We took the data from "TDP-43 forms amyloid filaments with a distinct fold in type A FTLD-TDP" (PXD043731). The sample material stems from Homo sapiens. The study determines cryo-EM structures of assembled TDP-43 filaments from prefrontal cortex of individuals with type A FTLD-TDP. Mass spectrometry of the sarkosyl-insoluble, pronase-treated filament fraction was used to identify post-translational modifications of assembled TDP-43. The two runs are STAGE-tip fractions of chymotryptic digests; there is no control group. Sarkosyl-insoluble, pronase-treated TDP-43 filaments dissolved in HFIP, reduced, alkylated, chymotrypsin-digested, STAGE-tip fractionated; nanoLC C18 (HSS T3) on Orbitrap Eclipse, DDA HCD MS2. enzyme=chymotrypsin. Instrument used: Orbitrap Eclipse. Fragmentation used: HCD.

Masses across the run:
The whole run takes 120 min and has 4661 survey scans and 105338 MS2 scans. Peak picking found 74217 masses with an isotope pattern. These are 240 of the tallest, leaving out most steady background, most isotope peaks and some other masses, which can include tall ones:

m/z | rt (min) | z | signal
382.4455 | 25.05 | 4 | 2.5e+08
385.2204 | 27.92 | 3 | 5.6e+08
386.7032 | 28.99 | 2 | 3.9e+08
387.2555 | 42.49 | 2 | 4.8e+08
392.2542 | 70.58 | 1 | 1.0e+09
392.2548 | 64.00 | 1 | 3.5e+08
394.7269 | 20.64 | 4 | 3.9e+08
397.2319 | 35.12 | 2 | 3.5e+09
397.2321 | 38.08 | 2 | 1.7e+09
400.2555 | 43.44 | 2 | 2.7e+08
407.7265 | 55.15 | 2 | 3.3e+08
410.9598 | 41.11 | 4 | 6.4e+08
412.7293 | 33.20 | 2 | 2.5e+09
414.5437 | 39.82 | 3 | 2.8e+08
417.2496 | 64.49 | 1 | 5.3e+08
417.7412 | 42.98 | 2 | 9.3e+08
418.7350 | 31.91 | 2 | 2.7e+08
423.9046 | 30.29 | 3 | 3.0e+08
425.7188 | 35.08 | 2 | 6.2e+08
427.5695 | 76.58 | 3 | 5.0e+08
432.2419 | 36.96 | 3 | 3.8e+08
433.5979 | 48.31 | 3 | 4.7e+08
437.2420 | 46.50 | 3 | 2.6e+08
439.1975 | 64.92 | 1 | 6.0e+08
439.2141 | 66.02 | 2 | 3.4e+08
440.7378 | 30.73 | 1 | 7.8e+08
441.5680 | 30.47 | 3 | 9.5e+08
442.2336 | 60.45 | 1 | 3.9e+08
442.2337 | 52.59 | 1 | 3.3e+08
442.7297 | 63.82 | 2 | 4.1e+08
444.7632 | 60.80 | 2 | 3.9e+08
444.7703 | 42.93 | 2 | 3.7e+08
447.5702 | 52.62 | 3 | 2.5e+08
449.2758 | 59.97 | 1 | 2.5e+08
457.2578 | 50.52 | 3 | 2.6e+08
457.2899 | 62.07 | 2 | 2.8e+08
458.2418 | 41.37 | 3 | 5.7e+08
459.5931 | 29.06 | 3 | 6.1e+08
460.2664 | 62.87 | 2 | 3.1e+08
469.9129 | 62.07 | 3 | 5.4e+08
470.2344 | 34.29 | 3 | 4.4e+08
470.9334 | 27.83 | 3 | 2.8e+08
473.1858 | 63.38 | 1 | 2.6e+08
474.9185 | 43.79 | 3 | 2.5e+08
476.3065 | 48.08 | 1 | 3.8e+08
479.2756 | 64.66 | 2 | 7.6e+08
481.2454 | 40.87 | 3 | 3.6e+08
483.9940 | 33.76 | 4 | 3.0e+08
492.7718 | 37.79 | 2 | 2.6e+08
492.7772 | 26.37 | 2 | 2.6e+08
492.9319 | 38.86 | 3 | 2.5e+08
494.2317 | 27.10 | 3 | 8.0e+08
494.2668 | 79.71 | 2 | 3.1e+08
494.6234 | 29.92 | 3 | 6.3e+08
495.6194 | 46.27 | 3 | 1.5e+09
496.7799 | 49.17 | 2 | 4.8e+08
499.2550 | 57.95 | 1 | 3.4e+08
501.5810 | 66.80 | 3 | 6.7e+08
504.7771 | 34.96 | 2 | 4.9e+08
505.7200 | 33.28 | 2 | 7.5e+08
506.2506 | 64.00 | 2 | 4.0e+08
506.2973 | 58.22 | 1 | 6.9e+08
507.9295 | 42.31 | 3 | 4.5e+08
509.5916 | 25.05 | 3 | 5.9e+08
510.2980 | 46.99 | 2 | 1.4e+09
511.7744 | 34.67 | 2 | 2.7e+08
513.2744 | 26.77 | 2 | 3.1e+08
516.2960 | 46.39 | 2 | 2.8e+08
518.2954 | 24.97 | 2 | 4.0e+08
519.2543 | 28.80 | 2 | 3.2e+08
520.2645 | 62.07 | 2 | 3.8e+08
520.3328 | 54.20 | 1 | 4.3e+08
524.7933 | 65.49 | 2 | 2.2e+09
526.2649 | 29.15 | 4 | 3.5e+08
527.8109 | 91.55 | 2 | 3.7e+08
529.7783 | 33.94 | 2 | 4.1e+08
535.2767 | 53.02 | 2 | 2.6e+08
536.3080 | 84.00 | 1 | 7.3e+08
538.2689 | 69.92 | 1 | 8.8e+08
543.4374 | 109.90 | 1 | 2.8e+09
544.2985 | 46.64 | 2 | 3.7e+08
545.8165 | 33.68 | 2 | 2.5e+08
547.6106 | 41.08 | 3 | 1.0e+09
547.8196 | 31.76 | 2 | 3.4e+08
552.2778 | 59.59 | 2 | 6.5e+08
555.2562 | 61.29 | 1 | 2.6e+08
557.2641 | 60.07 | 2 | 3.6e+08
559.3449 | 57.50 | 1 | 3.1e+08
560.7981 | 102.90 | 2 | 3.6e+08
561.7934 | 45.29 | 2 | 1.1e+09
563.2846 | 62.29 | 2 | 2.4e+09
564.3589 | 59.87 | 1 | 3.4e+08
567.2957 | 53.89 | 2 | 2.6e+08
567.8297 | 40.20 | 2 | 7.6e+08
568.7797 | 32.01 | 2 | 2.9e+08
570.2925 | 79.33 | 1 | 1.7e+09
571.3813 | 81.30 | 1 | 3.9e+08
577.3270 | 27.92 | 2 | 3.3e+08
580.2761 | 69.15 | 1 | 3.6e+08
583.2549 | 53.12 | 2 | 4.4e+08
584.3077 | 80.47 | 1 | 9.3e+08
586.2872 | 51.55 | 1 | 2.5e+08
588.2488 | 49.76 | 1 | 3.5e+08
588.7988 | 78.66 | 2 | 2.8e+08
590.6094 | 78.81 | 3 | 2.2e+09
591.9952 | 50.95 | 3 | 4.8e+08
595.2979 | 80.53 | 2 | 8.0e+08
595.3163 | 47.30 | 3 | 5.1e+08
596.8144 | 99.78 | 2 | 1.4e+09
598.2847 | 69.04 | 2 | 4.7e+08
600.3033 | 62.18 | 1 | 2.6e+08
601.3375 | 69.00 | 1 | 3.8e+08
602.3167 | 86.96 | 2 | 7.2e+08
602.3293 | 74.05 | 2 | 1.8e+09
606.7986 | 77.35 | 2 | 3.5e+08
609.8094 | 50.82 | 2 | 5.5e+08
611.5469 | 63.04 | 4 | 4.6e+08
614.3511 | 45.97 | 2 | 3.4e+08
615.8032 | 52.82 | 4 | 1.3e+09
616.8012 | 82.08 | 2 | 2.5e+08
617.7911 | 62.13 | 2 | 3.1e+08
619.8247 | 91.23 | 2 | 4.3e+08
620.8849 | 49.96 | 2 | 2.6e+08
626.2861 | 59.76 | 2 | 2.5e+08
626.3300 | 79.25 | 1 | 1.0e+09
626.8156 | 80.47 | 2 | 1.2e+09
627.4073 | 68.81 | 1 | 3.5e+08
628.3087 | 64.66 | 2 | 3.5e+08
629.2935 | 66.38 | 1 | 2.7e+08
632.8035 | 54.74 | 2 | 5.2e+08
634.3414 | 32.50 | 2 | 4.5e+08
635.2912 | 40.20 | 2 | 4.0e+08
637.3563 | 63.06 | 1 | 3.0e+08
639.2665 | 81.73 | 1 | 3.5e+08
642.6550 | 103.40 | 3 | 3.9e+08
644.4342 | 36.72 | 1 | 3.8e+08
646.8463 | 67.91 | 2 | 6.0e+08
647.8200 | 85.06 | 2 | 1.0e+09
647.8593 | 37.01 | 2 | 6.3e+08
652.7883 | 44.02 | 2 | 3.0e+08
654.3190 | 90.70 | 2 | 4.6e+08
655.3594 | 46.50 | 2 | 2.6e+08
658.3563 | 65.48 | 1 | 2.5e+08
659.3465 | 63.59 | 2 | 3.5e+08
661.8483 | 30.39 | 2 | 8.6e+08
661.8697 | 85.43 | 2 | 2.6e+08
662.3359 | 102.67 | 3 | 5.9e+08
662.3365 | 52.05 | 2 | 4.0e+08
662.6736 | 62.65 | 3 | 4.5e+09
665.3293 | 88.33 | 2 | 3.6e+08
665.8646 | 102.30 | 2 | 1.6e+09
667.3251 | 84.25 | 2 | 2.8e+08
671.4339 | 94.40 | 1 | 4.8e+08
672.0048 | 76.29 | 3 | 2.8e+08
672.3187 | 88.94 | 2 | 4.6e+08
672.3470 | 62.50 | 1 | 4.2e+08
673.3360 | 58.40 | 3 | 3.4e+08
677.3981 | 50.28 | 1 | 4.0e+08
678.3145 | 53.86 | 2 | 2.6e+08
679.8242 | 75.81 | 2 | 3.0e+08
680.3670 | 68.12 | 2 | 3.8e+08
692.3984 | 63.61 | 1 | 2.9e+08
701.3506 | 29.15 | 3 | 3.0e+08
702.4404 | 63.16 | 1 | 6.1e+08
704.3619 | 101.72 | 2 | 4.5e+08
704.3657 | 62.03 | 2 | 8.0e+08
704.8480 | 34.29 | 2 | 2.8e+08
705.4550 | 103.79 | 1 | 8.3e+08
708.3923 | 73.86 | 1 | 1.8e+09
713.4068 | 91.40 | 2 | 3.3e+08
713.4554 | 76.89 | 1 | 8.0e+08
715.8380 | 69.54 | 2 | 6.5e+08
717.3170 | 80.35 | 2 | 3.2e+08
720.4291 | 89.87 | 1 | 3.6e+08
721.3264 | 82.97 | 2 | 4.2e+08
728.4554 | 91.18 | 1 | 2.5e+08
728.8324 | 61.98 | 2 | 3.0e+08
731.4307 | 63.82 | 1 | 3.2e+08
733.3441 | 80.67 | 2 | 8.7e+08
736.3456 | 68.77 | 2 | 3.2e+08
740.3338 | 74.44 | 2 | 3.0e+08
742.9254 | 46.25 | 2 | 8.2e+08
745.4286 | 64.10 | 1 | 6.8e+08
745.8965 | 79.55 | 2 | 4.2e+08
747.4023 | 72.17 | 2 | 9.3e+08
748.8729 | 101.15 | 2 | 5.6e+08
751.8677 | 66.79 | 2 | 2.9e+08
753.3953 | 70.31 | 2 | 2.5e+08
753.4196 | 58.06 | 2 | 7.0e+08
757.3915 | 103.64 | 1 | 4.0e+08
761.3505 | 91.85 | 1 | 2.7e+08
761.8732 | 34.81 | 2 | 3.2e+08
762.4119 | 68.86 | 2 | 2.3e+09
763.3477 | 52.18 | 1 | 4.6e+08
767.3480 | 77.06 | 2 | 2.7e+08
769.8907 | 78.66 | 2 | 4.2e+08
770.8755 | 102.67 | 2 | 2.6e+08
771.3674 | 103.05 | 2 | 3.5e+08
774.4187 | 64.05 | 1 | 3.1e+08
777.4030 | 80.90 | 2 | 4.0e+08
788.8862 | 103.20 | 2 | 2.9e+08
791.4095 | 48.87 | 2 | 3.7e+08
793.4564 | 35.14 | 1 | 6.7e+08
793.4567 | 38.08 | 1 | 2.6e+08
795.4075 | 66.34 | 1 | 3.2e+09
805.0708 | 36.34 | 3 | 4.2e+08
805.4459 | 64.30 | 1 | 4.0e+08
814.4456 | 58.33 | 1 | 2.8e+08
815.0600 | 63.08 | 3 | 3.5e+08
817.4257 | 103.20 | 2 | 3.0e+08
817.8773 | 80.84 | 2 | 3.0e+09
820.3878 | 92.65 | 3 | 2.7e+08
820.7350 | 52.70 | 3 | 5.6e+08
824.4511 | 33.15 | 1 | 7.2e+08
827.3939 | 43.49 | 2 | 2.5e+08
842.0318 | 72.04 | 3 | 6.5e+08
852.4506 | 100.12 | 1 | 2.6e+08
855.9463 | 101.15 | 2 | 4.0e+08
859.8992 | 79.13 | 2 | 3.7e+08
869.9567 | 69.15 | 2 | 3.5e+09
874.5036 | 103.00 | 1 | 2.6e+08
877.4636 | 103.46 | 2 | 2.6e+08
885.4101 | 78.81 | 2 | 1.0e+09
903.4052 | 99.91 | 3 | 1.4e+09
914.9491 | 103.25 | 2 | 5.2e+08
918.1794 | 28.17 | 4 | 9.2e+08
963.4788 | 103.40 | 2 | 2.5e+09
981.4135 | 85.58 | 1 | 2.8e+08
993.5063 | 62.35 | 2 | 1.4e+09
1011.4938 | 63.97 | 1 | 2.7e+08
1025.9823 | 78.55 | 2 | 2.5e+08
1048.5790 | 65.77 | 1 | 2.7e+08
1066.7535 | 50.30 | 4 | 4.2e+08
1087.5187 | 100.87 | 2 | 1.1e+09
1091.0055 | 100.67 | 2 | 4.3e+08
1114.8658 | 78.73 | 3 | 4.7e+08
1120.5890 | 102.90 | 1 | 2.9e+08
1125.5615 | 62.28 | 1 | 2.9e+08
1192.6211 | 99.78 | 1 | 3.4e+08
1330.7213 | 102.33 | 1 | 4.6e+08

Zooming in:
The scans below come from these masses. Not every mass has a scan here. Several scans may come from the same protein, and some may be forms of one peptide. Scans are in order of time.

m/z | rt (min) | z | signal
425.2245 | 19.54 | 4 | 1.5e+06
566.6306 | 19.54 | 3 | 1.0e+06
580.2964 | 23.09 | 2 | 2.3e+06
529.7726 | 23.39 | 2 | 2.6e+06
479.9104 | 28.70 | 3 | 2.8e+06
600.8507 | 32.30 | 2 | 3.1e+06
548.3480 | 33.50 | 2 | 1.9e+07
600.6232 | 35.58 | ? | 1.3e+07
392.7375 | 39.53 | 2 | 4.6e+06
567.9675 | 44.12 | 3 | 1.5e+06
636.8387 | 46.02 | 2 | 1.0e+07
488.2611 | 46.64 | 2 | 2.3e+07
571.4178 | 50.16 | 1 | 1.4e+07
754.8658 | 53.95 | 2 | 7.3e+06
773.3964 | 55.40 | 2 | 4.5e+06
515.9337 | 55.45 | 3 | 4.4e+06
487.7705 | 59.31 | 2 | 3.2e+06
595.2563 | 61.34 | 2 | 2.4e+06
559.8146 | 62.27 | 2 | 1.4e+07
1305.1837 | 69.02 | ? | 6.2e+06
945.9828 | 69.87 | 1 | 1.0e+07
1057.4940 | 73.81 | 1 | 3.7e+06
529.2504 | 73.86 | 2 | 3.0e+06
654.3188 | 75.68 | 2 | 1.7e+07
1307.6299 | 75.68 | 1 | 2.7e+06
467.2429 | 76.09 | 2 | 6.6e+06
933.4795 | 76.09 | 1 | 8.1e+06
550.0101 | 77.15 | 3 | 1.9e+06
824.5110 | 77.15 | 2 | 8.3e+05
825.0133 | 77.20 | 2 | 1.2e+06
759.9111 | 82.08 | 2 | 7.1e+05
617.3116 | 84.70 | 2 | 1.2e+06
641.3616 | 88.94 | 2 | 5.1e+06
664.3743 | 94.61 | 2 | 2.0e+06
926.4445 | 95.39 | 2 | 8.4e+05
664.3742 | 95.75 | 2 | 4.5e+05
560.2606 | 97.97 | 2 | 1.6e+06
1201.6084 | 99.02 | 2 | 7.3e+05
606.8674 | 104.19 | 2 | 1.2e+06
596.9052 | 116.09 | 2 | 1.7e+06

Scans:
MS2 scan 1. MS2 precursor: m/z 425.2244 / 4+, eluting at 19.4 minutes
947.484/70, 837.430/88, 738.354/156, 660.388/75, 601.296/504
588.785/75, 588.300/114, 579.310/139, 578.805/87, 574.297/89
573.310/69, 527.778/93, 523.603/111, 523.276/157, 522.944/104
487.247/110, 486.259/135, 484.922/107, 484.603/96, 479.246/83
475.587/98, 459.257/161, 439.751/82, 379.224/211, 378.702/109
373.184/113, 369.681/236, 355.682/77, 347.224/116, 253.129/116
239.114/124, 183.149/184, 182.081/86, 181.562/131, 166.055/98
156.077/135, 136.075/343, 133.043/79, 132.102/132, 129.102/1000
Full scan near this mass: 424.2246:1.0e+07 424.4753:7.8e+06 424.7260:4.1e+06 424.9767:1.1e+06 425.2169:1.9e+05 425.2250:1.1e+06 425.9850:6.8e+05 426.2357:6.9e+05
Proposed sequence: RSEIDHVKKQC[Carbamidomethyl]ANL (high, 99%)
Protein: Keratin, type II cytoskeletal 6A (KRT6A, P02538) (or a close relative)
Assignments: 601.296: b5, 369.681: b6^2+, 738.354: b6, 486.259: b4, 132.102: y1, 373.184: b3, 484.922: b12^3+, 837.430: b7, 133.043: Imm-C(cam)

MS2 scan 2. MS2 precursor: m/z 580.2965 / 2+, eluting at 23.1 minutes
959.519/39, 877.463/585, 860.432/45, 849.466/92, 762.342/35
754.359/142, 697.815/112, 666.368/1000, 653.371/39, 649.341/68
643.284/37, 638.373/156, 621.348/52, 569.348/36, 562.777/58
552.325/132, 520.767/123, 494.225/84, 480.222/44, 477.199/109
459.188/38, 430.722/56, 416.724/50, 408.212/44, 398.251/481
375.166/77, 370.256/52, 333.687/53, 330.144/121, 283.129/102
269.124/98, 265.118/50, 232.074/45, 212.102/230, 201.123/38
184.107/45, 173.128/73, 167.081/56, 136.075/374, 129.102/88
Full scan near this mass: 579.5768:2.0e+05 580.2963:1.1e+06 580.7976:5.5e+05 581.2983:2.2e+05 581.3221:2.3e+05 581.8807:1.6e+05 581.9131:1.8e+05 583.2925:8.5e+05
Proposed sequence: RIQPGNPNYT (high, 99%)
Protein: AP-2 complex subunit beta (AP2B1, P63010)
Assignments: 666.368: b6, 877.463: b8, 398.251: b3, 136.075: Imm-Y, 212.102: NP internal, 638.373: a6, 552.325: b5, 520.767: b9^2+, 477.199: y4-17, 283.129: y2, 269.124: PGN internal, 849.466: a8, 494.225: y4, 375.166: PNY internal, 649.341: b6-17, 430.722: b8-17^2+, 333.687: b6^2+, 370.256: a3, 265.118: y2-18, 184.107: NP-28 internal, 860.432: b8-17, 480.222: PGNPN internal, 643.284: PGNPNY internal, 762.342: y7

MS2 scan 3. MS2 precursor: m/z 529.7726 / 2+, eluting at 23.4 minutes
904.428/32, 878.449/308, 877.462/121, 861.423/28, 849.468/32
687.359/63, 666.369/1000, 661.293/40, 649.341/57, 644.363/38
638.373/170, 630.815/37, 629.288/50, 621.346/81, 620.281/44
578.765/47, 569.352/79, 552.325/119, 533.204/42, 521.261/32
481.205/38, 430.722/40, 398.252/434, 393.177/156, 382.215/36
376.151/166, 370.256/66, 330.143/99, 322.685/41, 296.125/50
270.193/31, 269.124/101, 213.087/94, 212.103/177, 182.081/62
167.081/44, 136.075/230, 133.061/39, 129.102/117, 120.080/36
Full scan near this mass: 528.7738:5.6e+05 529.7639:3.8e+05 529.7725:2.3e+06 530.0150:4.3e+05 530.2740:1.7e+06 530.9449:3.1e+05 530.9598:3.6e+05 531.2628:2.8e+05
Compared with scan 2, this peptide measures about 101.05 Da lighter. Recurring here: that scan's b3, b5, b6 and b8. Shifted by that mass: that scan's y2 to 182.081 (y1 here), y4 to 393.177 (y3 here), y7 to 661.293 (y6 here).
Proposed sequence: RIQPGNPNY (high, 99%)
Protein: AP-2 complex subunit beta (AP2B1, P63010)
Assignments: 666.369: b6, 398.252: b3, 136.075: Imm-Y, 212.103: NP internal, 638.373: a6, 376.151: y3-17, 393.177: y3, 877.462: b8, 552.325: b5, 269.124: PGN internal, 370.256: a3, 182.081: y1, 649.341: b6-17, 296.125: y2, 430.722: b8-17^2+, 661.293: y6, 382.215: b7^2+, 849.468: a8, 521.261: precursor-17^2+, 270.193: b2

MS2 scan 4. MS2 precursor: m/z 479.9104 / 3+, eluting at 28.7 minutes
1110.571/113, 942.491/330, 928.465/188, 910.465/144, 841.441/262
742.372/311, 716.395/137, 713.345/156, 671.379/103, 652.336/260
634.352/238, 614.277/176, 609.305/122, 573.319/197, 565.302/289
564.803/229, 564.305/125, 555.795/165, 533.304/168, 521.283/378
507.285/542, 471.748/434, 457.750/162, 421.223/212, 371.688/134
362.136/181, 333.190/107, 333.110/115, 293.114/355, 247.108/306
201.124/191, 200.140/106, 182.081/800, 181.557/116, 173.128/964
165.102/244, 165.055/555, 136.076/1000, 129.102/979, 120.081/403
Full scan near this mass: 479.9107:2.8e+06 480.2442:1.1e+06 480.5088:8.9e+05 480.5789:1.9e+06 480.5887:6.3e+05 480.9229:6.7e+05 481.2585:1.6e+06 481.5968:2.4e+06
Proposed sequence: SLKC[Carbamidomethyl]RAPEVSQY (high, 99%)
Protein: AP-2 complex subunit beta (AP2B1, P63010)
Assignments: 136.076: Imm-Y, 173.128: a2, 182.081: y1, 471.748: b8^2+, 521.283: b9^2+, 293.114: y2-17, 942.491: b8, 565.302: b10^2+ 13C, 564.803: b10^2+, 201.124: b2, 555.795: b10-18^2+, 716.395: b6, 1110.571: b10-18

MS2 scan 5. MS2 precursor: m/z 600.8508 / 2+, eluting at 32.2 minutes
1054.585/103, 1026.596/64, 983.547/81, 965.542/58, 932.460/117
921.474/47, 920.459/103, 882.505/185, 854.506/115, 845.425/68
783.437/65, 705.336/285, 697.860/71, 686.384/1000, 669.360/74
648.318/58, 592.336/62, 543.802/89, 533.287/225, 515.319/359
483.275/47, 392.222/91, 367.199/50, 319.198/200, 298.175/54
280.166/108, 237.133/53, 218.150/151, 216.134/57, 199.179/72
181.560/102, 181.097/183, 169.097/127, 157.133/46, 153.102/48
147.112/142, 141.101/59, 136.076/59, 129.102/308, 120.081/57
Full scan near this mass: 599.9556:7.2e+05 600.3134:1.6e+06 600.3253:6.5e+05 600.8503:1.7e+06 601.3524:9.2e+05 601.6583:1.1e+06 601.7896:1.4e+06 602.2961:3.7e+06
Proposed sequence: RLLSTDPVTAK (high, 99%)
Protein: AP-2 complex subunit beta (AP2B1, P63010)
Assignments: 686.384: b6, 515.319: y5, 129.102: y1-18, 319.198: y3, 882.505: b8, 218.150: y2, 147.112: y1, 854.506: a8, 280.166: PVT-18 internal, 1054.585: b10, 392.222: b7^2+, 983.547: b9, 669.360: b6-17, 783.437: b7, 1026.596: a10, 592.336: precursor-17^2+, 965.542: b9-18, 298.175: PVT internal, 483.275: b9-18^2+

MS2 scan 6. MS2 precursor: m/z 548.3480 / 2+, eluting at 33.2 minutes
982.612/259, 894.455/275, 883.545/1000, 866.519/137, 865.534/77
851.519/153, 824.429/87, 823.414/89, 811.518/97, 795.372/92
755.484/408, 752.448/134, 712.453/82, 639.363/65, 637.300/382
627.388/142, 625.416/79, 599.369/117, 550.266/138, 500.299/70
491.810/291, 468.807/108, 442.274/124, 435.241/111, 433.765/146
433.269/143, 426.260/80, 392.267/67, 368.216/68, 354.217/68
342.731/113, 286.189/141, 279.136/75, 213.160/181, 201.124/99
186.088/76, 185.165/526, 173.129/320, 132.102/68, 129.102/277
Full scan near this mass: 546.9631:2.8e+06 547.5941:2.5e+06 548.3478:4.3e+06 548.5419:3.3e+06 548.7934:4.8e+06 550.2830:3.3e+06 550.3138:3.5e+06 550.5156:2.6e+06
Proposed sequence: IVQKRPEIL (high, 99%)
Protein: AP-2 complex subunit beta (AP2B1, P63010) (or a close relative)
Assignments: 883.545: y7, 185.165: a2, 755.484: y6, 491.810: y8^2+, 982.612: y8, 213.160: b2, 851.519: b7, 433.765: y7-17^2+, 433.269: y7-18^2+, 627.388: y5, 866.519: y7-17, 442.274: y7^2+, 426.260: b7^2+, 625.416: b5, 865.534: y7-18, 132.102: y1
Probably mixed in: SGRKAVIVKNIDDGTSDRPY, 4+, precursor 548.54. Ions: 279.136: y2, 435.241: y3, 500.299: b5, 550.266: y4, 599.369: b6, 637.300: y5, 712.453: b7, 795.372: y7, 811.518: b8

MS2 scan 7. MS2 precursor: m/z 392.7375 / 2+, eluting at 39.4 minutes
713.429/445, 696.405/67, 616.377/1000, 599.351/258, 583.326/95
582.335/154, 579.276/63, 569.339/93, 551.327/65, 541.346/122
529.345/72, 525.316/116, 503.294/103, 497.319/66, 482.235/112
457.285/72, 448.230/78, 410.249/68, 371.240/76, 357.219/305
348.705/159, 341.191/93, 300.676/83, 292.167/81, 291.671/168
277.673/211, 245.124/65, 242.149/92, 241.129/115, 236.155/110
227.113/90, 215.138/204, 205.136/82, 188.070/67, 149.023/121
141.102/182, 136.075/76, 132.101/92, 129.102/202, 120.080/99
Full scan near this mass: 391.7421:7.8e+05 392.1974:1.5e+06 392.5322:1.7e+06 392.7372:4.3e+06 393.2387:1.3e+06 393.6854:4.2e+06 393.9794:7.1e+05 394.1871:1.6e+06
Proposed sequence: APSRLQL (high, 99%)
Protein: Heme transporter HRG1 (SLC48A1, Q6P1K1)
Assignments: 616.377: y5, 713.429: y6, 357.219: y6^2+, 599.351: y5-17, 141.102: a2, 348.705: y6-17^2+, 582.335: PSRLQ internal, 525.316: b5, 341.191: PSR internal, 242.149: y2-18, 132.101: y1, 529.345: y4, 696.405: y6-17, 497.319: a5

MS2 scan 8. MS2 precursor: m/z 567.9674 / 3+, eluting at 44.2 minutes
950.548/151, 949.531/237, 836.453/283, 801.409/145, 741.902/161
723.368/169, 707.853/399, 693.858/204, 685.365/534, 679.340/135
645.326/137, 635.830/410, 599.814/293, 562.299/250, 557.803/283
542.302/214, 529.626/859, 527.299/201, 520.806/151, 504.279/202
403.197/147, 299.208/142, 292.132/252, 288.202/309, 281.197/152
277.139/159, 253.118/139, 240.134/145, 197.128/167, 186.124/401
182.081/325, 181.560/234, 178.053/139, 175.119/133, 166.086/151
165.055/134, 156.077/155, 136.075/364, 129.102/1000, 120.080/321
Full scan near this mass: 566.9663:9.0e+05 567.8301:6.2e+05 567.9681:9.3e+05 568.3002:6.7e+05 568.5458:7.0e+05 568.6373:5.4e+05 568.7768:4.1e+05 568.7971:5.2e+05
Proposed sequence: DSIVGERGRLDSELR (medium, 80%)
Protein: Keratin, type II cytoskeletal 6A (KRT6A, P02538) (or a close relative), if the peptide is right
Assignments: 529.626: y14^3+, 685.365: y12-17^2+, 635.830: y11-17^2+, 707.853: b13^2+, 288.202: y2, 599.814: b11^2+, 562.299: precursor-17^3+, 542.302: b10^2+, 504.279: y4, 741.902: y13-17^2+, 175.119: y1

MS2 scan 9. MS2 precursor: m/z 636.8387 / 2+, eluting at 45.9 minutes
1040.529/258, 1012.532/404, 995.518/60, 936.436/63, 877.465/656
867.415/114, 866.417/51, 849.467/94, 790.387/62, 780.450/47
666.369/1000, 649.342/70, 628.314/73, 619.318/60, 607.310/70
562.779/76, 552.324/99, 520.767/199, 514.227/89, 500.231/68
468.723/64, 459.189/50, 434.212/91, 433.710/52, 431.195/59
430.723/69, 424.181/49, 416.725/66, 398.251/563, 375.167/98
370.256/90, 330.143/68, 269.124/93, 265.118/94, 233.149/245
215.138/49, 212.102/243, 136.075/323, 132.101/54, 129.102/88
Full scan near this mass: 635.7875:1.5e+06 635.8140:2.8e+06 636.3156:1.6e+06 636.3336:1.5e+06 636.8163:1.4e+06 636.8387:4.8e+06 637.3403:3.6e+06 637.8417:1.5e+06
Relative to scan 2, this peptide measures about 113.08 Da heavier. Recurring here: scan 2's b3, b5, b6, b8 and b9^2+. Shifted by that mass: scan 2's y4 to 607.310 (y5 here).
Proposed sequence: RIQPGNPNYTL (high, 99%)
Protein: AP-2 complex subunit beta (AP2B1, P63010)
Assignments: 666.369: b6, 877.465: b8, 398.251: b3, 1012.532: a9, 136.075: Imm-Y, 1040.529: b9, 233.149: y2, 212.102: NP internal, 520.767: b9^2+, 552.324: b5, 375.167: PNY internal, 265.118: YT internal, 849.467: a8, 269.124: PGN internal, 370.256: a3, 562.779: b10-17^2+, 607.310: y5, 649.342: b6-17, 430.723: b8-17^2+, 132.101: y1, 215.138: y2-18

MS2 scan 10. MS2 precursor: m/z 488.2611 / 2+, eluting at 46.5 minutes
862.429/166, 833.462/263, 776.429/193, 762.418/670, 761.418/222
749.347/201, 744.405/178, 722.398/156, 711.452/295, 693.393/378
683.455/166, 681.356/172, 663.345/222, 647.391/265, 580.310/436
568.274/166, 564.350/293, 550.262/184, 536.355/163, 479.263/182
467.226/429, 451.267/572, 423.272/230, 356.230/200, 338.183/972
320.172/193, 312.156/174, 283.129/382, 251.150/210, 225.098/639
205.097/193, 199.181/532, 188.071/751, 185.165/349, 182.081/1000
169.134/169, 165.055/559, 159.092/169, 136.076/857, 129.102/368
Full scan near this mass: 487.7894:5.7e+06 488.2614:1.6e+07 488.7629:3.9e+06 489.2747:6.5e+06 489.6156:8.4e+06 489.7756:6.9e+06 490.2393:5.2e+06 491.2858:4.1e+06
Proposed sequence: TVHILETY (fairly high, 85%)
Assignments: 182.081: y1, 338.183: b3, 136.076: Imm-Y, 451.267: b4, 283.129: y2, 693.393: b6, 564.350: b5, 423.272: a4, 320.172: b3-18, 776.429: b7-18, 536.355: a5

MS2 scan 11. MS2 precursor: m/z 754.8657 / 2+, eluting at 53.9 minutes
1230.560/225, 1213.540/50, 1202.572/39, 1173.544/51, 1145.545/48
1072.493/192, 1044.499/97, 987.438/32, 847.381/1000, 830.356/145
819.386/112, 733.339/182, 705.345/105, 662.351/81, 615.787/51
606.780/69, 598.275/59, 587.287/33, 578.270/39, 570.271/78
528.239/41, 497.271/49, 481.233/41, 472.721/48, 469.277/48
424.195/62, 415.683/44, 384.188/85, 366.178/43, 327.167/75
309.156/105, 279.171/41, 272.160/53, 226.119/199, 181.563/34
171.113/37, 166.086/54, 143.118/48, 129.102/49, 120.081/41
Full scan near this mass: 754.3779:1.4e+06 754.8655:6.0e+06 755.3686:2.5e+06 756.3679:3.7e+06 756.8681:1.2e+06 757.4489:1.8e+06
Proposed sequence: NGRQNYNPQTGIF (high, 99%)
Protein: Collagen alpha-1(VIII) chain (COL8A1, P27658)
Assignments: 847.381: b7, 1230.560: b11, 226.119: PQ internal, 1072.493: b9, 733.339: b6, 830.356: b7-17, 819.386: a7, 705.345: a6, 309.156: PQT-18 internal, 1044.499: a9, 384.188: PQTG internal, 662.351: y6, 570.271: b5, 327.167: PQT internal, 606.780: b11-18^2+, 424.195: b7^2+, 166.086: y1, 272.160: TGI internal, 1173.544: b10, 615.787: b11^2+, 1213.540: b11-17, 497.271: PQTGI internal, 1145.545: a10, 472.721: b8^2+, 143.118: GI-28 internal, 415.683: b7-17^2+, 279.171: y2, 528.239: b9-17^2+, 120.081: Imm-F, 1202.572: a11, 578.270: b10-18^2+, 171.113: GI internal

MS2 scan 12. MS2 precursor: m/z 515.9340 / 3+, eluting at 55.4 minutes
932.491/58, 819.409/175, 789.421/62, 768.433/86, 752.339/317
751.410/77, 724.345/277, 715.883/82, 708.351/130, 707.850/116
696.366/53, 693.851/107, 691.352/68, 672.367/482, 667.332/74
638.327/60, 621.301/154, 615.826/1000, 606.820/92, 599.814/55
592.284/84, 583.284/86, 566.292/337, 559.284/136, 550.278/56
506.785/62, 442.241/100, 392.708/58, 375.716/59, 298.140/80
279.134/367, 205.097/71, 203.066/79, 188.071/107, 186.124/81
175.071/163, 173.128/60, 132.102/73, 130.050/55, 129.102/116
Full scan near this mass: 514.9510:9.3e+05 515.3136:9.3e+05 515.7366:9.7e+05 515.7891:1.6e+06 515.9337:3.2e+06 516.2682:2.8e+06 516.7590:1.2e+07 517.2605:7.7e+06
Proposed sequence: DSIVGERGRLDSEL (high, 99%)
Protein: Keratin, type II cytoskeletal 6A (KRT6A, P02538) (or a close relative)
Assignments: 615.826: y11^2+, 672.367: y12^2+, 566.292: y10^2+, 175.071: a2, 708.351: b13^2+ 13C, 707.850: b13^2+, 442.241: VGER internal, 606.820: y11-18^2+, 715.883: y13^2+, 298.140: b3-18, 203.066: b2, 132.102: y1, 599.814: b11^2+

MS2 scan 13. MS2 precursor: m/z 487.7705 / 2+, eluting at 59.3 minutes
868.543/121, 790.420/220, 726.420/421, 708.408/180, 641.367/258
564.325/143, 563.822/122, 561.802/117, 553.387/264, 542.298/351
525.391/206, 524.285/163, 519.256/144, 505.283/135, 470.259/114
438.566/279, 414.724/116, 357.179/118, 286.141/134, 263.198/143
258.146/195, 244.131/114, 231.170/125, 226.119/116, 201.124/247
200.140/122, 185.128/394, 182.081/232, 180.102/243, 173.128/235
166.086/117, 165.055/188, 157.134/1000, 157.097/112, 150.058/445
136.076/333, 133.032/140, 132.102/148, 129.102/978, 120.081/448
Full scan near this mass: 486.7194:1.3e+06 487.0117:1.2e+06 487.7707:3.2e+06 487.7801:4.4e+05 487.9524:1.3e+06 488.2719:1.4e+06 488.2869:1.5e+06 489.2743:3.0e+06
Proposed sequence: ALDGLKQVM (high, 98%)
Protein: Stalled ribosome sensor GCN1 (GCN1, Q92616)
Assignments: 157.134: a2, 150.058: y1, 726.420: b7, 185.128: b2, 790.420: y7, 708.408: b7-18, 505.283: y4, 286.141: LDG internal, 357.179: b4, 470.259: b5

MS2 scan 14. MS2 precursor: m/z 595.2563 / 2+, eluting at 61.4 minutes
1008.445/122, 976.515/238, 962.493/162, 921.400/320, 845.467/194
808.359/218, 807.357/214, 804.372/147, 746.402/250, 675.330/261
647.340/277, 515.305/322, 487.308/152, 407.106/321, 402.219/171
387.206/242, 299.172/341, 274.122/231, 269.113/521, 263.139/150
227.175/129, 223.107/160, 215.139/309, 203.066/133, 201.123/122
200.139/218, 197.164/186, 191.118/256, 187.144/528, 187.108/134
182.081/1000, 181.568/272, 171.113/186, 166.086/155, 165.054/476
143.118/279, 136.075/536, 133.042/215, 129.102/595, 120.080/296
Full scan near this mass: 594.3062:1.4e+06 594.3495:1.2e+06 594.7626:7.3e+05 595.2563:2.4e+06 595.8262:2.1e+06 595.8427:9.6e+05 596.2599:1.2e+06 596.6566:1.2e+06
Proposed sequence: KC[Carbamidomethyl]LIC[Carbamidomethyl]MDSY (fairly high, 90%)
Protein: E3 ubiquitin-protein ligase RNF220 (RNF220, Q5VTB9)
Assignments: 182.081: y1, 136.075: Imm-Y, 269.113: y2, 515.305: b4, 407.106: C[Carbamidomethyl]MD internal, 921.400: b7, 647.340: a5, 675.330: b5, 387.206: C[Carbamidomethyl]LI internal, 133.042: Imm-C(cam), 402.219: b3, 487.308: a4, 1008.445: b8

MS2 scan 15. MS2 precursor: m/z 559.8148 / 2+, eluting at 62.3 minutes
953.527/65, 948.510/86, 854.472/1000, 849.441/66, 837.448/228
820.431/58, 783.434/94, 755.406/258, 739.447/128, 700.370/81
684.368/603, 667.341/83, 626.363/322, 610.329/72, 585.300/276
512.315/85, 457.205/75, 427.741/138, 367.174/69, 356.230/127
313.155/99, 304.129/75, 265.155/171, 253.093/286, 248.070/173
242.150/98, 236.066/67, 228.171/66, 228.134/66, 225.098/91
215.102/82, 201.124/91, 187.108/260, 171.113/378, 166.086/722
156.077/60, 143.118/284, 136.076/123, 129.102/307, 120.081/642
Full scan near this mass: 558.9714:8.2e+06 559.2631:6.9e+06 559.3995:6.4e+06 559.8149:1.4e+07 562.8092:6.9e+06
Proposed sequence: VAVKNNIDVF (high, 99%)
Protein: AP-2 complex subunit beta (AP2B1, P63010) (or a close relative)
Assignments: 854.472: b8, 166.086: y1, 120.081: Imm-F, 171.113: b2, 626.363: b6, 143.118: a2, 187.108: DV-28 internal, 837.448: b8-17, 265.155: y2, 427.741: b8^2+, 739.447: b7, 948.510: y8, 512.315: b5, 215.102: DV internal, 457.205: NNID internal, 849.441: y7, 228.171: VK internal, 228.134: NI internal

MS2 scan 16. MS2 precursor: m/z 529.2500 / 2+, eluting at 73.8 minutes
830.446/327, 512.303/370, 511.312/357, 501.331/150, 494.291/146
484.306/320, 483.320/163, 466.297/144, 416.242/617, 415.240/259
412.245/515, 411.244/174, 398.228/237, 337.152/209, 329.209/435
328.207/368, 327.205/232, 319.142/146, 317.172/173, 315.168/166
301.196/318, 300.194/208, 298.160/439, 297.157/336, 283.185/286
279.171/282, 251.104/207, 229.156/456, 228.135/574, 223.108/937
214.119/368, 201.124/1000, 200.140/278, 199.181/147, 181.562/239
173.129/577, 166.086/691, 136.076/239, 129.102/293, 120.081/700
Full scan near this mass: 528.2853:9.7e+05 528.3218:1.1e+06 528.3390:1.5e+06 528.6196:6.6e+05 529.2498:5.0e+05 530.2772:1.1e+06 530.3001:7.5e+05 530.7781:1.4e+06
Proposed sequence: SYGSGLGVGGGF (fairly high, 90%)
Protein: Keratin, type II cytoskeletal 6A (KRT6A, P02538) (or a close relative)
Assignments: 223.108: y2, 120.081: Imm-F, 166.086: y1, 228.135: GLG internal, 214.119: GVG internal, 136.076: Imm-Y, 327.205: GLGV internal, 337.152: y4, 251.104: b2, 315.168: GSGL internal, 319.142: y4-18

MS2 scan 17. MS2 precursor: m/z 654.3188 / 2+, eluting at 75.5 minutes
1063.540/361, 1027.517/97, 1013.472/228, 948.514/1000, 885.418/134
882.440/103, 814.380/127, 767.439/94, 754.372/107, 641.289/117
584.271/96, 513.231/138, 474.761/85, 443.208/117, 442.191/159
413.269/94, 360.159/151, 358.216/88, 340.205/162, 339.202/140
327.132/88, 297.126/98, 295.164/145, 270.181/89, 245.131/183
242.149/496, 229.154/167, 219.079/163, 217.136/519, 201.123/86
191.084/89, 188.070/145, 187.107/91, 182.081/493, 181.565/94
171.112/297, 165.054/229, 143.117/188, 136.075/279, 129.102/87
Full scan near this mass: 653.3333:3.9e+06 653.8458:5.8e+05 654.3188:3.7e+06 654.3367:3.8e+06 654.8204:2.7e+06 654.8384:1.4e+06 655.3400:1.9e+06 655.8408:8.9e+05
Proposed sequence: LQMPSEQAAGLY (fairly high, 90%)
Protein: Collagen alpha-1(VIII) chain (COL8A1, P27658)
Assignments: 242.149: b2, 182.081: y1, 136.075: Imm-Y, 1013.472: b10, 442.191: PSEQ internal, 295.164: y2, 513.231: PSEQA internal, 885.418: b8, 814.380: b7, 584.271: PSEQAA internal
Probably mixed in: MLDPAERITVY, 2+, precursor 654.34. Ions: 245.131: b2, 360.159: b3, 948.514: y8, 1027.517: b9, 1063.540: y9

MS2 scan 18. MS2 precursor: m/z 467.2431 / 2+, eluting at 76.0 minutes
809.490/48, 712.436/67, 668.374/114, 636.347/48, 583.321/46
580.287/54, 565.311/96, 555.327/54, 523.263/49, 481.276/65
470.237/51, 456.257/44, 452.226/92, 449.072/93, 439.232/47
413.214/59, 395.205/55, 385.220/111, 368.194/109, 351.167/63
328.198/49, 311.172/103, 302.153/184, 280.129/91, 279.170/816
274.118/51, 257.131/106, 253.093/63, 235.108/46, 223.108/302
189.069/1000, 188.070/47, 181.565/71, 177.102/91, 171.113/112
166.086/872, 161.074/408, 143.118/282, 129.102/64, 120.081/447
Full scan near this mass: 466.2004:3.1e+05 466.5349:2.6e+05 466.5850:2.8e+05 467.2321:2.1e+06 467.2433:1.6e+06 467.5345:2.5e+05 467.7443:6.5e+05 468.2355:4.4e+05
Proposed sequence: GLGGGAGLAGGF (high, 99%)
Protein: Keratin, type II cytoskeletal 6A (KRT6A, P02538) (or a close relative)
Assignments: 166.086: y1, 120.081: Imm-F, 223.108: y2, 143.118: a2, 171.113: b2, 385.220: a6, 565.311: b8-18, 452.226: b7-18, 280.129: y3, 351.167: y4, 413.214: b6, 395.205: b6-18, 555.327: a8, 470.237: b7, 636.347: b9-18, 583.321: b8

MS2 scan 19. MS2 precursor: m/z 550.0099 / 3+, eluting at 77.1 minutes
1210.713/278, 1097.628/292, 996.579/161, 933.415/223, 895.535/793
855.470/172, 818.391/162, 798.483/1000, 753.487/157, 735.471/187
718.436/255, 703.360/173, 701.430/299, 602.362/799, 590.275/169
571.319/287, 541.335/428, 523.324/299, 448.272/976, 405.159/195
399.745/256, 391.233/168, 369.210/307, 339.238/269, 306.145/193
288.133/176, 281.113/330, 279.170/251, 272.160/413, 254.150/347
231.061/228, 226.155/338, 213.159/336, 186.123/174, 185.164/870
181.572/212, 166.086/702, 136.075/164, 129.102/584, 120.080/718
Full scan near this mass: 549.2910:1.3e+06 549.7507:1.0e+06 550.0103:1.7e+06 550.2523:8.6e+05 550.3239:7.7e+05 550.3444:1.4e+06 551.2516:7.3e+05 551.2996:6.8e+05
Proposed sequence: LVPKLTTPPVNTRVL (high, 99%)
Protein: Stalled ribosome sensor GCN1 (GCN1, Q92616)
Assignments: 798.483: y7, 448.272: y8^2+, 185.164: a2, 602.362: y5, 895.535: y8, 541.335: PKLTT internal, 226.155: PK internal, 213.159: b2, 701.430: y6, 1097.628: y10, 1210.713: y11, 339.238: PKL internal, 399.745: y7^2+, 718.436: y13^2+, 735.471: b7-18, 391.233: y7-17^2+, 996.579: y9, 753.487: b7

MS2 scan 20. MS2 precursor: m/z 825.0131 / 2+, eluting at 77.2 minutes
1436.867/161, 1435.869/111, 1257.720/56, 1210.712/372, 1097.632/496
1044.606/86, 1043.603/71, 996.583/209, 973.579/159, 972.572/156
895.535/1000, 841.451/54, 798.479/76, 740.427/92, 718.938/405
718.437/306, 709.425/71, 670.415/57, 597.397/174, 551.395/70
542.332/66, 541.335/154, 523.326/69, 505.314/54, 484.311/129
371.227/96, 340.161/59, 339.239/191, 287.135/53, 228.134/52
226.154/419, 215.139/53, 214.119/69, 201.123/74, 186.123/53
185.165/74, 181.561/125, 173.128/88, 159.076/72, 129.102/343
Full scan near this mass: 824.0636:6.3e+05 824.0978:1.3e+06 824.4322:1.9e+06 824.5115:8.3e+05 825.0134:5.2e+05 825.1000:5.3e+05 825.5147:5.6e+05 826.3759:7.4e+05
Proposed sequence: LVPKLTTPPVNTRVL at M+1 (high, 99%)
Protein: Stalled ribosome sensor GCN1 (GCN1, Q92616)
Assignments: 895.535: y8, 1097.632: y10, 226.154: PK internal, 718.938: y13^2+ 13C, 1210.712: y11, 718.437: y13^2+, 996.583: y9, 339.239: PKL internal, 1436.867: y13 13C, 541.335: PKLTT internal, 1435.869: y13, 798.479: y7, 185.165: a2, 709.425: b13^2+, 551.395: b5, 214.119: VN internal, 215.139: LT internal, 186.123: VN-28 internal

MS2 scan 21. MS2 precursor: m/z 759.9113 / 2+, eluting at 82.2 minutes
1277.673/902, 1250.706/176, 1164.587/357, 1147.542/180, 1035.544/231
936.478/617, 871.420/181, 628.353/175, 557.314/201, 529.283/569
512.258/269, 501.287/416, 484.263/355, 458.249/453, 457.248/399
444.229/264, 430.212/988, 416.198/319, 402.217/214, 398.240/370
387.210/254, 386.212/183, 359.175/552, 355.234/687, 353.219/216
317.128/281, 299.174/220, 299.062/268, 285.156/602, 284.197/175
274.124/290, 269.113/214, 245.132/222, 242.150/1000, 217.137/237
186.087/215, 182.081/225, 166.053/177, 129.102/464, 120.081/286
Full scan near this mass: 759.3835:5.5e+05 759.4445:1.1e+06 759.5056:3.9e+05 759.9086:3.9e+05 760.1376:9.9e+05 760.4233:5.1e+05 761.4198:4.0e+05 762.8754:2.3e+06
Proposed sequence: IQLEVPREATISY (high, 99%)
Protein: Phosphatidylinositol 4,5-bisphosphate 3-kinase catalytic subunit beta isoform (PIK3CB, P42338)
Assignments: 242.150: b2, 1277.673: y11, 355.234: b3, 936.478: y8, 1164.587: y10, 1035.544: y9, 182.081: y1, 269.113: y2, 1250.706: b11

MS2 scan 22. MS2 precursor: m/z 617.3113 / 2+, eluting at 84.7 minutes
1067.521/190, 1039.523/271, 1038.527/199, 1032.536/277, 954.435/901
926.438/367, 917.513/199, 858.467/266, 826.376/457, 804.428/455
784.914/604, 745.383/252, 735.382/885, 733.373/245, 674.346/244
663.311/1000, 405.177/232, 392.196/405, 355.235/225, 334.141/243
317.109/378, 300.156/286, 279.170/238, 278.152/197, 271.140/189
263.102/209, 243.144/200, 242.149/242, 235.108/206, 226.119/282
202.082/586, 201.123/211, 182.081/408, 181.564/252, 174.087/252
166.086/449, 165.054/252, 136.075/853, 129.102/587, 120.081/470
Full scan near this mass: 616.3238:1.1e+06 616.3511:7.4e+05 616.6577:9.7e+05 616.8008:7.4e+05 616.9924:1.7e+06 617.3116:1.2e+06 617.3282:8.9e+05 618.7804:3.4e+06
Proposed sequence: NSDLGELINKM (high, 99%)
Protein: Focal adhesion kinase 1 (PTK2, Q05397)
Assignments: 202.082: b2, 804.428: y7, 392.196: y3, 317.109: b3, 300.156: LGE internal, 1032.536: y9, 174.087: a2, 917.513: y8, 278.152: y2

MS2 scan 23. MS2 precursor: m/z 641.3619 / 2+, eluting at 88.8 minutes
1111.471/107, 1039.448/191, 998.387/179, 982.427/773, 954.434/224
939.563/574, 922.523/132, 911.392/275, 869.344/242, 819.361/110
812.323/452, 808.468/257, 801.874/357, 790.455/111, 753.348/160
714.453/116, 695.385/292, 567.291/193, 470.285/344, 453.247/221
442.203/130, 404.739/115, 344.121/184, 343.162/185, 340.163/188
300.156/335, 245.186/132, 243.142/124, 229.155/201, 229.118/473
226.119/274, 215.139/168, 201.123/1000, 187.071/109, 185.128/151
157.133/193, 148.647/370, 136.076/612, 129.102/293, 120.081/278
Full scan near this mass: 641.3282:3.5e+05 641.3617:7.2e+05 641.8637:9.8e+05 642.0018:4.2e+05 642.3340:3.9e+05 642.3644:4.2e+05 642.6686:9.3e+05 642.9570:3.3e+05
Proposed sequence: DLNPQNINKLL (fairly high, 90%)
Protein: AP-2 complex subunit beta (AP2B1, P63010)
Assignments: 201.123: a2, 939.563: y8, 229.118: b2, 470.285: y8^2+, 695.385: PQNINK internal, 453.247: LNPQ internal, 567.291: PQNIN internal, 340.163: NPQ internal, 343.162: b3, 245.186: y2, 714.453: y6

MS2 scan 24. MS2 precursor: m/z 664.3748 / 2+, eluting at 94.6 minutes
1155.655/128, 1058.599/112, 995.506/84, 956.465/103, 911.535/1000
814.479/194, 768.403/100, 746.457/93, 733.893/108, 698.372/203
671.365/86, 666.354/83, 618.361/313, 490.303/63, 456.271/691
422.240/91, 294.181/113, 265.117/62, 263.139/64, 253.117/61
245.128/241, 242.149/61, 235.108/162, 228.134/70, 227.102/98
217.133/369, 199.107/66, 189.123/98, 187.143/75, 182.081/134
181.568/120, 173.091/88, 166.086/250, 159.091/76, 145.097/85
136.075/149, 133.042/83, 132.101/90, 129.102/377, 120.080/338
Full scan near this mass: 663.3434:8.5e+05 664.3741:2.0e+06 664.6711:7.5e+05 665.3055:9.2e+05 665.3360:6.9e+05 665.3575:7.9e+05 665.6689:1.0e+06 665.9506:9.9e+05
Proposed sequence: TAPFPPVGAPVKF (high, 99%)
Protein: Collagen alpha-1(VIII) chain (COL8A1, P27658)
Assignments: 911.535: y9, 456.271: y9^2+, 217.133: PF-28 internal, 120.080: Imm-F, 618.361: y6, 166.086: y1, 245.128: PF internal, 814.479: y8, 1155.655: y11, 294.181: y2, 1058.599: y10, 422.240: PPVGA internal, 173.091: b2, 145.097: a2, 228.134: VGA internal, 490.303: y4, 242.149: a3

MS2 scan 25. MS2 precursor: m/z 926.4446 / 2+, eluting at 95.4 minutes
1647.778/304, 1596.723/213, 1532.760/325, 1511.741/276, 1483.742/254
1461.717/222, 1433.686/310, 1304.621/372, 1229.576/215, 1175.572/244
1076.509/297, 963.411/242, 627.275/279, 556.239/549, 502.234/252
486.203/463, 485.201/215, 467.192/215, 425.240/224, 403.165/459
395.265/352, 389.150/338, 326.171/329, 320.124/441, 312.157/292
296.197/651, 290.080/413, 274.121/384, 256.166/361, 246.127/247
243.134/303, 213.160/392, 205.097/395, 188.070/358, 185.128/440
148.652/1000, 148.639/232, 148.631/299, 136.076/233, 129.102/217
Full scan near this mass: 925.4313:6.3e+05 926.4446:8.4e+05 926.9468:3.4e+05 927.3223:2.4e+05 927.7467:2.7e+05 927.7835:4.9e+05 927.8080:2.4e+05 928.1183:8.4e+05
Proposed sequence: LAAYEEVIREESAADW (high, 99%)
Protein: Drebrin (DBN1, Q16643)
Assignments: 320.124: y2, 185.128: b2, 205.097: y1, 1304.621: y11, 256.166: b3, 1532.760: b14, 1647.778: b15, 1076.509: y9, 1175.572: y10, 963.411: y8, 136.076: Imm-Y, 1461.717: b13, 1596.723: y13

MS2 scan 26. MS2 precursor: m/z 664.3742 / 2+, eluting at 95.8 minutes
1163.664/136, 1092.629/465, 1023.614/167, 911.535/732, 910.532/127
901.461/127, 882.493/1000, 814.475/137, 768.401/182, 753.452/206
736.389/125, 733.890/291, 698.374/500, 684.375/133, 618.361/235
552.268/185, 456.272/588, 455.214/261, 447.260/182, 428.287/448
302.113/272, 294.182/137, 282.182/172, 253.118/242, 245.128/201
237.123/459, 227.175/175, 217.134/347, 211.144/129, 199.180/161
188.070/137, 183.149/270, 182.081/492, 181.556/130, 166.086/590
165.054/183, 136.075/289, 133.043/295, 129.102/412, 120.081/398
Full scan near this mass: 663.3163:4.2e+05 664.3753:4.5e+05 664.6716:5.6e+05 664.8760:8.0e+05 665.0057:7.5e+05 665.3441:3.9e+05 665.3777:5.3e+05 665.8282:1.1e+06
Same precursor as scan 24. Shared peaks include scan 24's y1, y2, y6, y8, y9 and y9^2+.
Proposed sequence: TAPFPPVGAPVKF (fairly high, 90%)
Protein: Collagen alpha-1(VIII) chain (COL8A1, P27658)
Assignments: 911.535: y9, 166.086: y1, 456.272: y9^2+, 120.081: Imm-F, 618.361: y6, 294.182: y2, 814.475: y8

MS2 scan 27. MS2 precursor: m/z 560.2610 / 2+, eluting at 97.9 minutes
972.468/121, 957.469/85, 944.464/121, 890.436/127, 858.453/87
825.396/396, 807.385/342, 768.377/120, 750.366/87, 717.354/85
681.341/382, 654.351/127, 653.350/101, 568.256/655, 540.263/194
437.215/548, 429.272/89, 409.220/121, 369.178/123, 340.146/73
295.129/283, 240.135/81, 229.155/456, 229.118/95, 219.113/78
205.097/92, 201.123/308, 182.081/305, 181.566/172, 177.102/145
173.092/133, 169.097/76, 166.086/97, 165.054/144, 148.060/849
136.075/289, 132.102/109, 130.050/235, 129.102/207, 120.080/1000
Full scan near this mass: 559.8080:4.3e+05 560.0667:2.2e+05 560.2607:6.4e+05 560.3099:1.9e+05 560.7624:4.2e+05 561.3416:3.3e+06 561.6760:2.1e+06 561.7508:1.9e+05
Proposed sequence: DIAHMISGFE (high, 99%)
Protein: Proteasome subunit beta type-4 (PSMB4, P28070)
Assignments: 120.080: Imm-F, 148.060: y1, 568.256: b5, 437.215: b4, 825.396: b8, 681.341: b6, 807.385: b8-18, 201.123: a2, 295.129: y2, 130.050: y1-18, 540.263: a5, 177.102: GF-28 internal, 409.220: a4, 944.464: a9, 972.468: b9, 768.377: b7, 229.118: b2, 205.097: GF internal, 750.366: b7-18, 340.146: AHM internal

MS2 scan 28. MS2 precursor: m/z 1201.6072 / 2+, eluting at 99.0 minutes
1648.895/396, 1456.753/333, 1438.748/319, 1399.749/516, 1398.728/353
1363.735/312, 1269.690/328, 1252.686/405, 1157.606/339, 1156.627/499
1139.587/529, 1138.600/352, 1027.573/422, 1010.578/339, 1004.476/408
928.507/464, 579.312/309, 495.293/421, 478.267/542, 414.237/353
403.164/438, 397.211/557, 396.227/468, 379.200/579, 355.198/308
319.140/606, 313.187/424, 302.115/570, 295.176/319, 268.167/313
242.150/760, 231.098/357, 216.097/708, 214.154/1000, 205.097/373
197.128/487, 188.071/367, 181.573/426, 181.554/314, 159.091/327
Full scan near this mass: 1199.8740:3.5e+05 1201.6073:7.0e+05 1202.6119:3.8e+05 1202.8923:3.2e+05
Proposed sequence: QIATVTEKGVEIEGPLSTETNW (fairly high, 90%)
Protein: Proteasome subunit beta type-4 (PSMB4, P28070)
Assignments: 214.154: a2, 242.150: b2, 216.097: TN internal, 319.140: y2, 302.115: y2-17, 397.211: b4-17, 1139.587: b11-17, 1156.627: b11, 396.227: b4-18, 928.507: b9, 403.164: y3-17, 313.187: b3, 1027.573: b10, 495.293: b5-18, 1004.476: y9, 1252.686: b12-17, 1648.895: b16-17, 205.097: y1, 231.098: TE internal, 414.237: b4, 1398.728: b13, 1138.600: b11-18, 1269.690: b12, 159.091: Imm-W, 1438.748: b14-17, 295.176: b3-18, 268.167: GPL internal, 355.198: GPLS internal

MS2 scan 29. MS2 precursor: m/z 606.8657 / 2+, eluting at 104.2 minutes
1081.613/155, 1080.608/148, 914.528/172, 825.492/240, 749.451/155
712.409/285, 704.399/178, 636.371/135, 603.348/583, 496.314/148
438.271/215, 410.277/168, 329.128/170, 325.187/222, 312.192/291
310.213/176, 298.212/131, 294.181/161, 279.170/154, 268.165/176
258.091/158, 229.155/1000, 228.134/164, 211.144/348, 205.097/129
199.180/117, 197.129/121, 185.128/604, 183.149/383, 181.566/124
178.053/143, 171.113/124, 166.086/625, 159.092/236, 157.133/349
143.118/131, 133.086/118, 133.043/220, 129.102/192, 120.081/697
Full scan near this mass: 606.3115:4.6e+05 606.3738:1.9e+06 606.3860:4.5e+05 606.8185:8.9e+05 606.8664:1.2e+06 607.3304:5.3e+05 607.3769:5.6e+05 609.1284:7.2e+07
Proposed sequence: IPVLVDSFLPL (low, 50%)
Protein: Stalled ribosome sensor GCN1 (GCN1, Q92616), if the peptide is right
Assignments: 229.155: y2, 120.081: Imm-F, 183.149: a2, 211.144: b2, 310.213: b3, 1081.613: b10

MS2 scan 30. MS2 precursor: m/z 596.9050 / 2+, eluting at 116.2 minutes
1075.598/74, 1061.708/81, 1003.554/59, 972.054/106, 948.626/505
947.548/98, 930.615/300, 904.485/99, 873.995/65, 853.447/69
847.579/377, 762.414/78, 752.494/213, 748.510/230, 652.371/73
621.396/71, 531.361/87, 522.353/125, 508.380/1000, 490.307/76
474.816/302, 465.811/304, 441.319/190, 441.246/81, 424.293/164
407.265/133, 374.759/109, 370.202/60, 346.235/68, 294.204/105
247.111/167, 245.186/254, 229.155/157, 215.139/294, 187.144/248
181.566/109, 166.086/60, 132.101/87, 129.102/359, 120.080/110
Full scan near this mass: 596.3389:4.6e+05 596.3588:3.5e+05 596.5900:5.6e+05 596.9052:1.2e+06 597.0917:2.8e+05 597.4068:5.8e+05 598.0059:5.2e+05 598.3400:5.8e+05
Proposed sequence: KKLAPPLVTLL (high, 99%)
Protein: AP-2 complex subunit beta (AP2B1, P63010) (or a close relative)
Assignments: 948.626: b9, 847.579: b8, 465.811: b9-18^2+, 474.816: b9^2+, 930.615: b9-18, 215.139: TL internal, 245.186: y2, 187.144: TL-28 internal, 748.510: b7, 752.494: y7, 441.319: b4, 424.293: b8^2+, 407.265: PPLV internal, 522.353: b10-18^2+, 374.759: b7^2+, 132.101: y1, 531.361: b10^2+, 1061.708: b10, 621.396: PPLVTL internal, 346.235: y3

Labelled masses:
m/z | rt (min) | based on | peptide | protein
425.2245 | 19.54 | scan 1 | RSEIDHVKKQC[Carbamidomethyl]ANL | KRT6A (or a close relative)
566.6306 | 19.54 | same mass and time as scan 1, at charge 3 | RSEIDHVKKQC[Carbamidomethyl]ANL | KRT6A (or a close relative)
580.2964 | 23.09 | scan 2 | RIQPGNPNYT | AP2B1
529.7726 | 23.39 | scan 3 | RIQPGNPNY | AP2B1
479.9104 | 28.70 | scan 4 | SLKC[Carbamidomethyl]RAPEVSQY | AP2B1
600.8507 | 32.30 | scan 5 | RLLSTDPVTAK | AP2B1
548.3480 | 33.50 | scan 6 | IVQKRPEIL | AP2B1 (or a close relative)
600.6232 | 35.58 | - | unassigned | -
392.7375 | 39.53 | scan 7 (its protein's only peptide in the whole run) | APSRLQL | SLC48A1 (rests on one peptide)
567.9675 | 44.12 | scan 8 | DSIVGERGRLDSELR (uncertain) | KRT6A (or a close relative), if the peptide is right
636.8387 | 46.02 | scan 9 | RIQPGNPNYTL | AP2B1
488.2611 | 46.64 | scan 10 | TVHILETY | -
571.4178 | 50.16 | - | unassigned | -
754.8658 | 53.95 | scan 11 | NGRQNYNPQTGIF | COL8A1
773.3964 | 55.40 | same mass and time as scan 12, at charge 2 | DSIVGERGRLDSEL | KRT6A (or a close relative)
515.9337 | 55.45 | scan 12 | DSIVGERGRLDSEL | KRT6A (or a close relative)
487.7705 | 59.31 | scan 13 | ALDGLKQVM | GCN1
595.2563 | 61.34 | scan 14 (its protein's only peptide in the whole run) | KC[Carbamidomethyl]LIC[Carbamidomethyl]MDSY | RNF220 (rests on one peptide)
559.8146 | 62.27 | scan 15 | VAVKNNIDVF | AP2B1 (or a close relative)
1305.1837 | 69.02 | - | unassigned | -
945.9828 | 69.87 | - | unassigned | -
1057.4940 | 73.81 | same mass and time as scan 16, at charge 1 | SYGSGLGVGGGF | KRT6A (or a close relative)
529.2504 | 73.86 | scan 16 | SYGSGLGVGGGF | KRT6A (or a close relative)
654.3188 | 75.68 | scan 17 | LQMPSEQAAGLY | COL8A1
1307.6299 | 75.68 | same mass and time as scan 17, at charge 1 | LQMPSEQAAGLY | COL8A1
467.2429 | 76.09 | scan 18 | GLGGGAGLAGGF | KRT6A (or a close relative)
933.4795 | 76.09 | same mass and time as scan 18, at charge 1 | GLGGGAGLAGGF | KRT6A (or a close relative)
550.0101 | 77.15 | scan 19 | LVPKLTTPPVNTRVL | GCN1
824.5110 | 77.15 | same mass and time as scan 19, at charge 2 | LVPKLTTPPVNTRVL | GCN1
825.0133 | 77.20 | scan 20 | LVPKLTTPPVNTRVL at M+1 | GCN1
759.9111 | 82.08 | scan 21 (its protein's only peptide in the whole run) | IQLEVPREATISY | PIK3CB (rests on one peptide)
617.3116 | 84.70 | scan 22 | NSDLGELINKM | PTK2
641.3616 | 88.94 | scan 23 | DLNPQNINKLL | AP2B1
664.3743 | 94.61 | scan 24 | TAPFPPVGAPVKF | COL8A1
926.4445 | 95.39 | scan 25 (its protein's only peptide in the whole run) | LAAYEEVIREESAADW | DBN1 (rests on one peptide)
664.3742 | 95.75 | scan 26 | TAPFPPVGAPVKF | COL8A1
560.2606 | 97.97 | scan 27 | DIAHMISGFE | PSMB4
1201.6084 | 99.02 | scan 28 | QIATVTEKGVEIEGPLSTETNW | PSMB4
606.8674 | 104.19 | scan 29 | IPVLVDSFLPL (only a guess) | GCN1, if the peptide is right
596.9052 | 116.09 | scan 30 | KKLAPPLVTLL | AP2B1 (or a close relative)

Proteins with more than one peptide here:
- Scans 1, 12, 16 and 18: 4 peptides of Keratin, type II cytoskeletal 6A (KRT6A, P02538). These scans cover residues 111-122, 226-239, 392-405 and 516-527 of its 564 residues. Each could also come from a close relative. Scan 8 may belong here too.
- Scans 2, 3, 4, 5, 6, 9, 15, 23 and 30: 9 peptides of AP-2 complex subunit beta (AP2B1, P63010). These scans cover residues 198-208, 282-292, 309-317, 528-538, 805-814 and 904-926 of its 937 residues. 3 of the peptides could also come from a close relative.
- Scans 11, 17, 24 and 26: 3 peptides of Collagen alpha-1(VIII) chain (COL8A1, P27658). These scans cover residues 623-635, 641-653 and 716-727 of its 744 residues.
- Scans 13, 19 and 20: 2 peptides of Stalled ribosome sensor GCN1 (GCN1, Q92616). These scans cover residues 2061-2069 and 2080-2094 of its 2671 residues. Scan 29 may belong here too.
- Scans 27 and 28: 2 peptides of Proteasome subunit beta type-4 (PSMB4, P28070). These scans cover residues 233-264 of its 264 residues.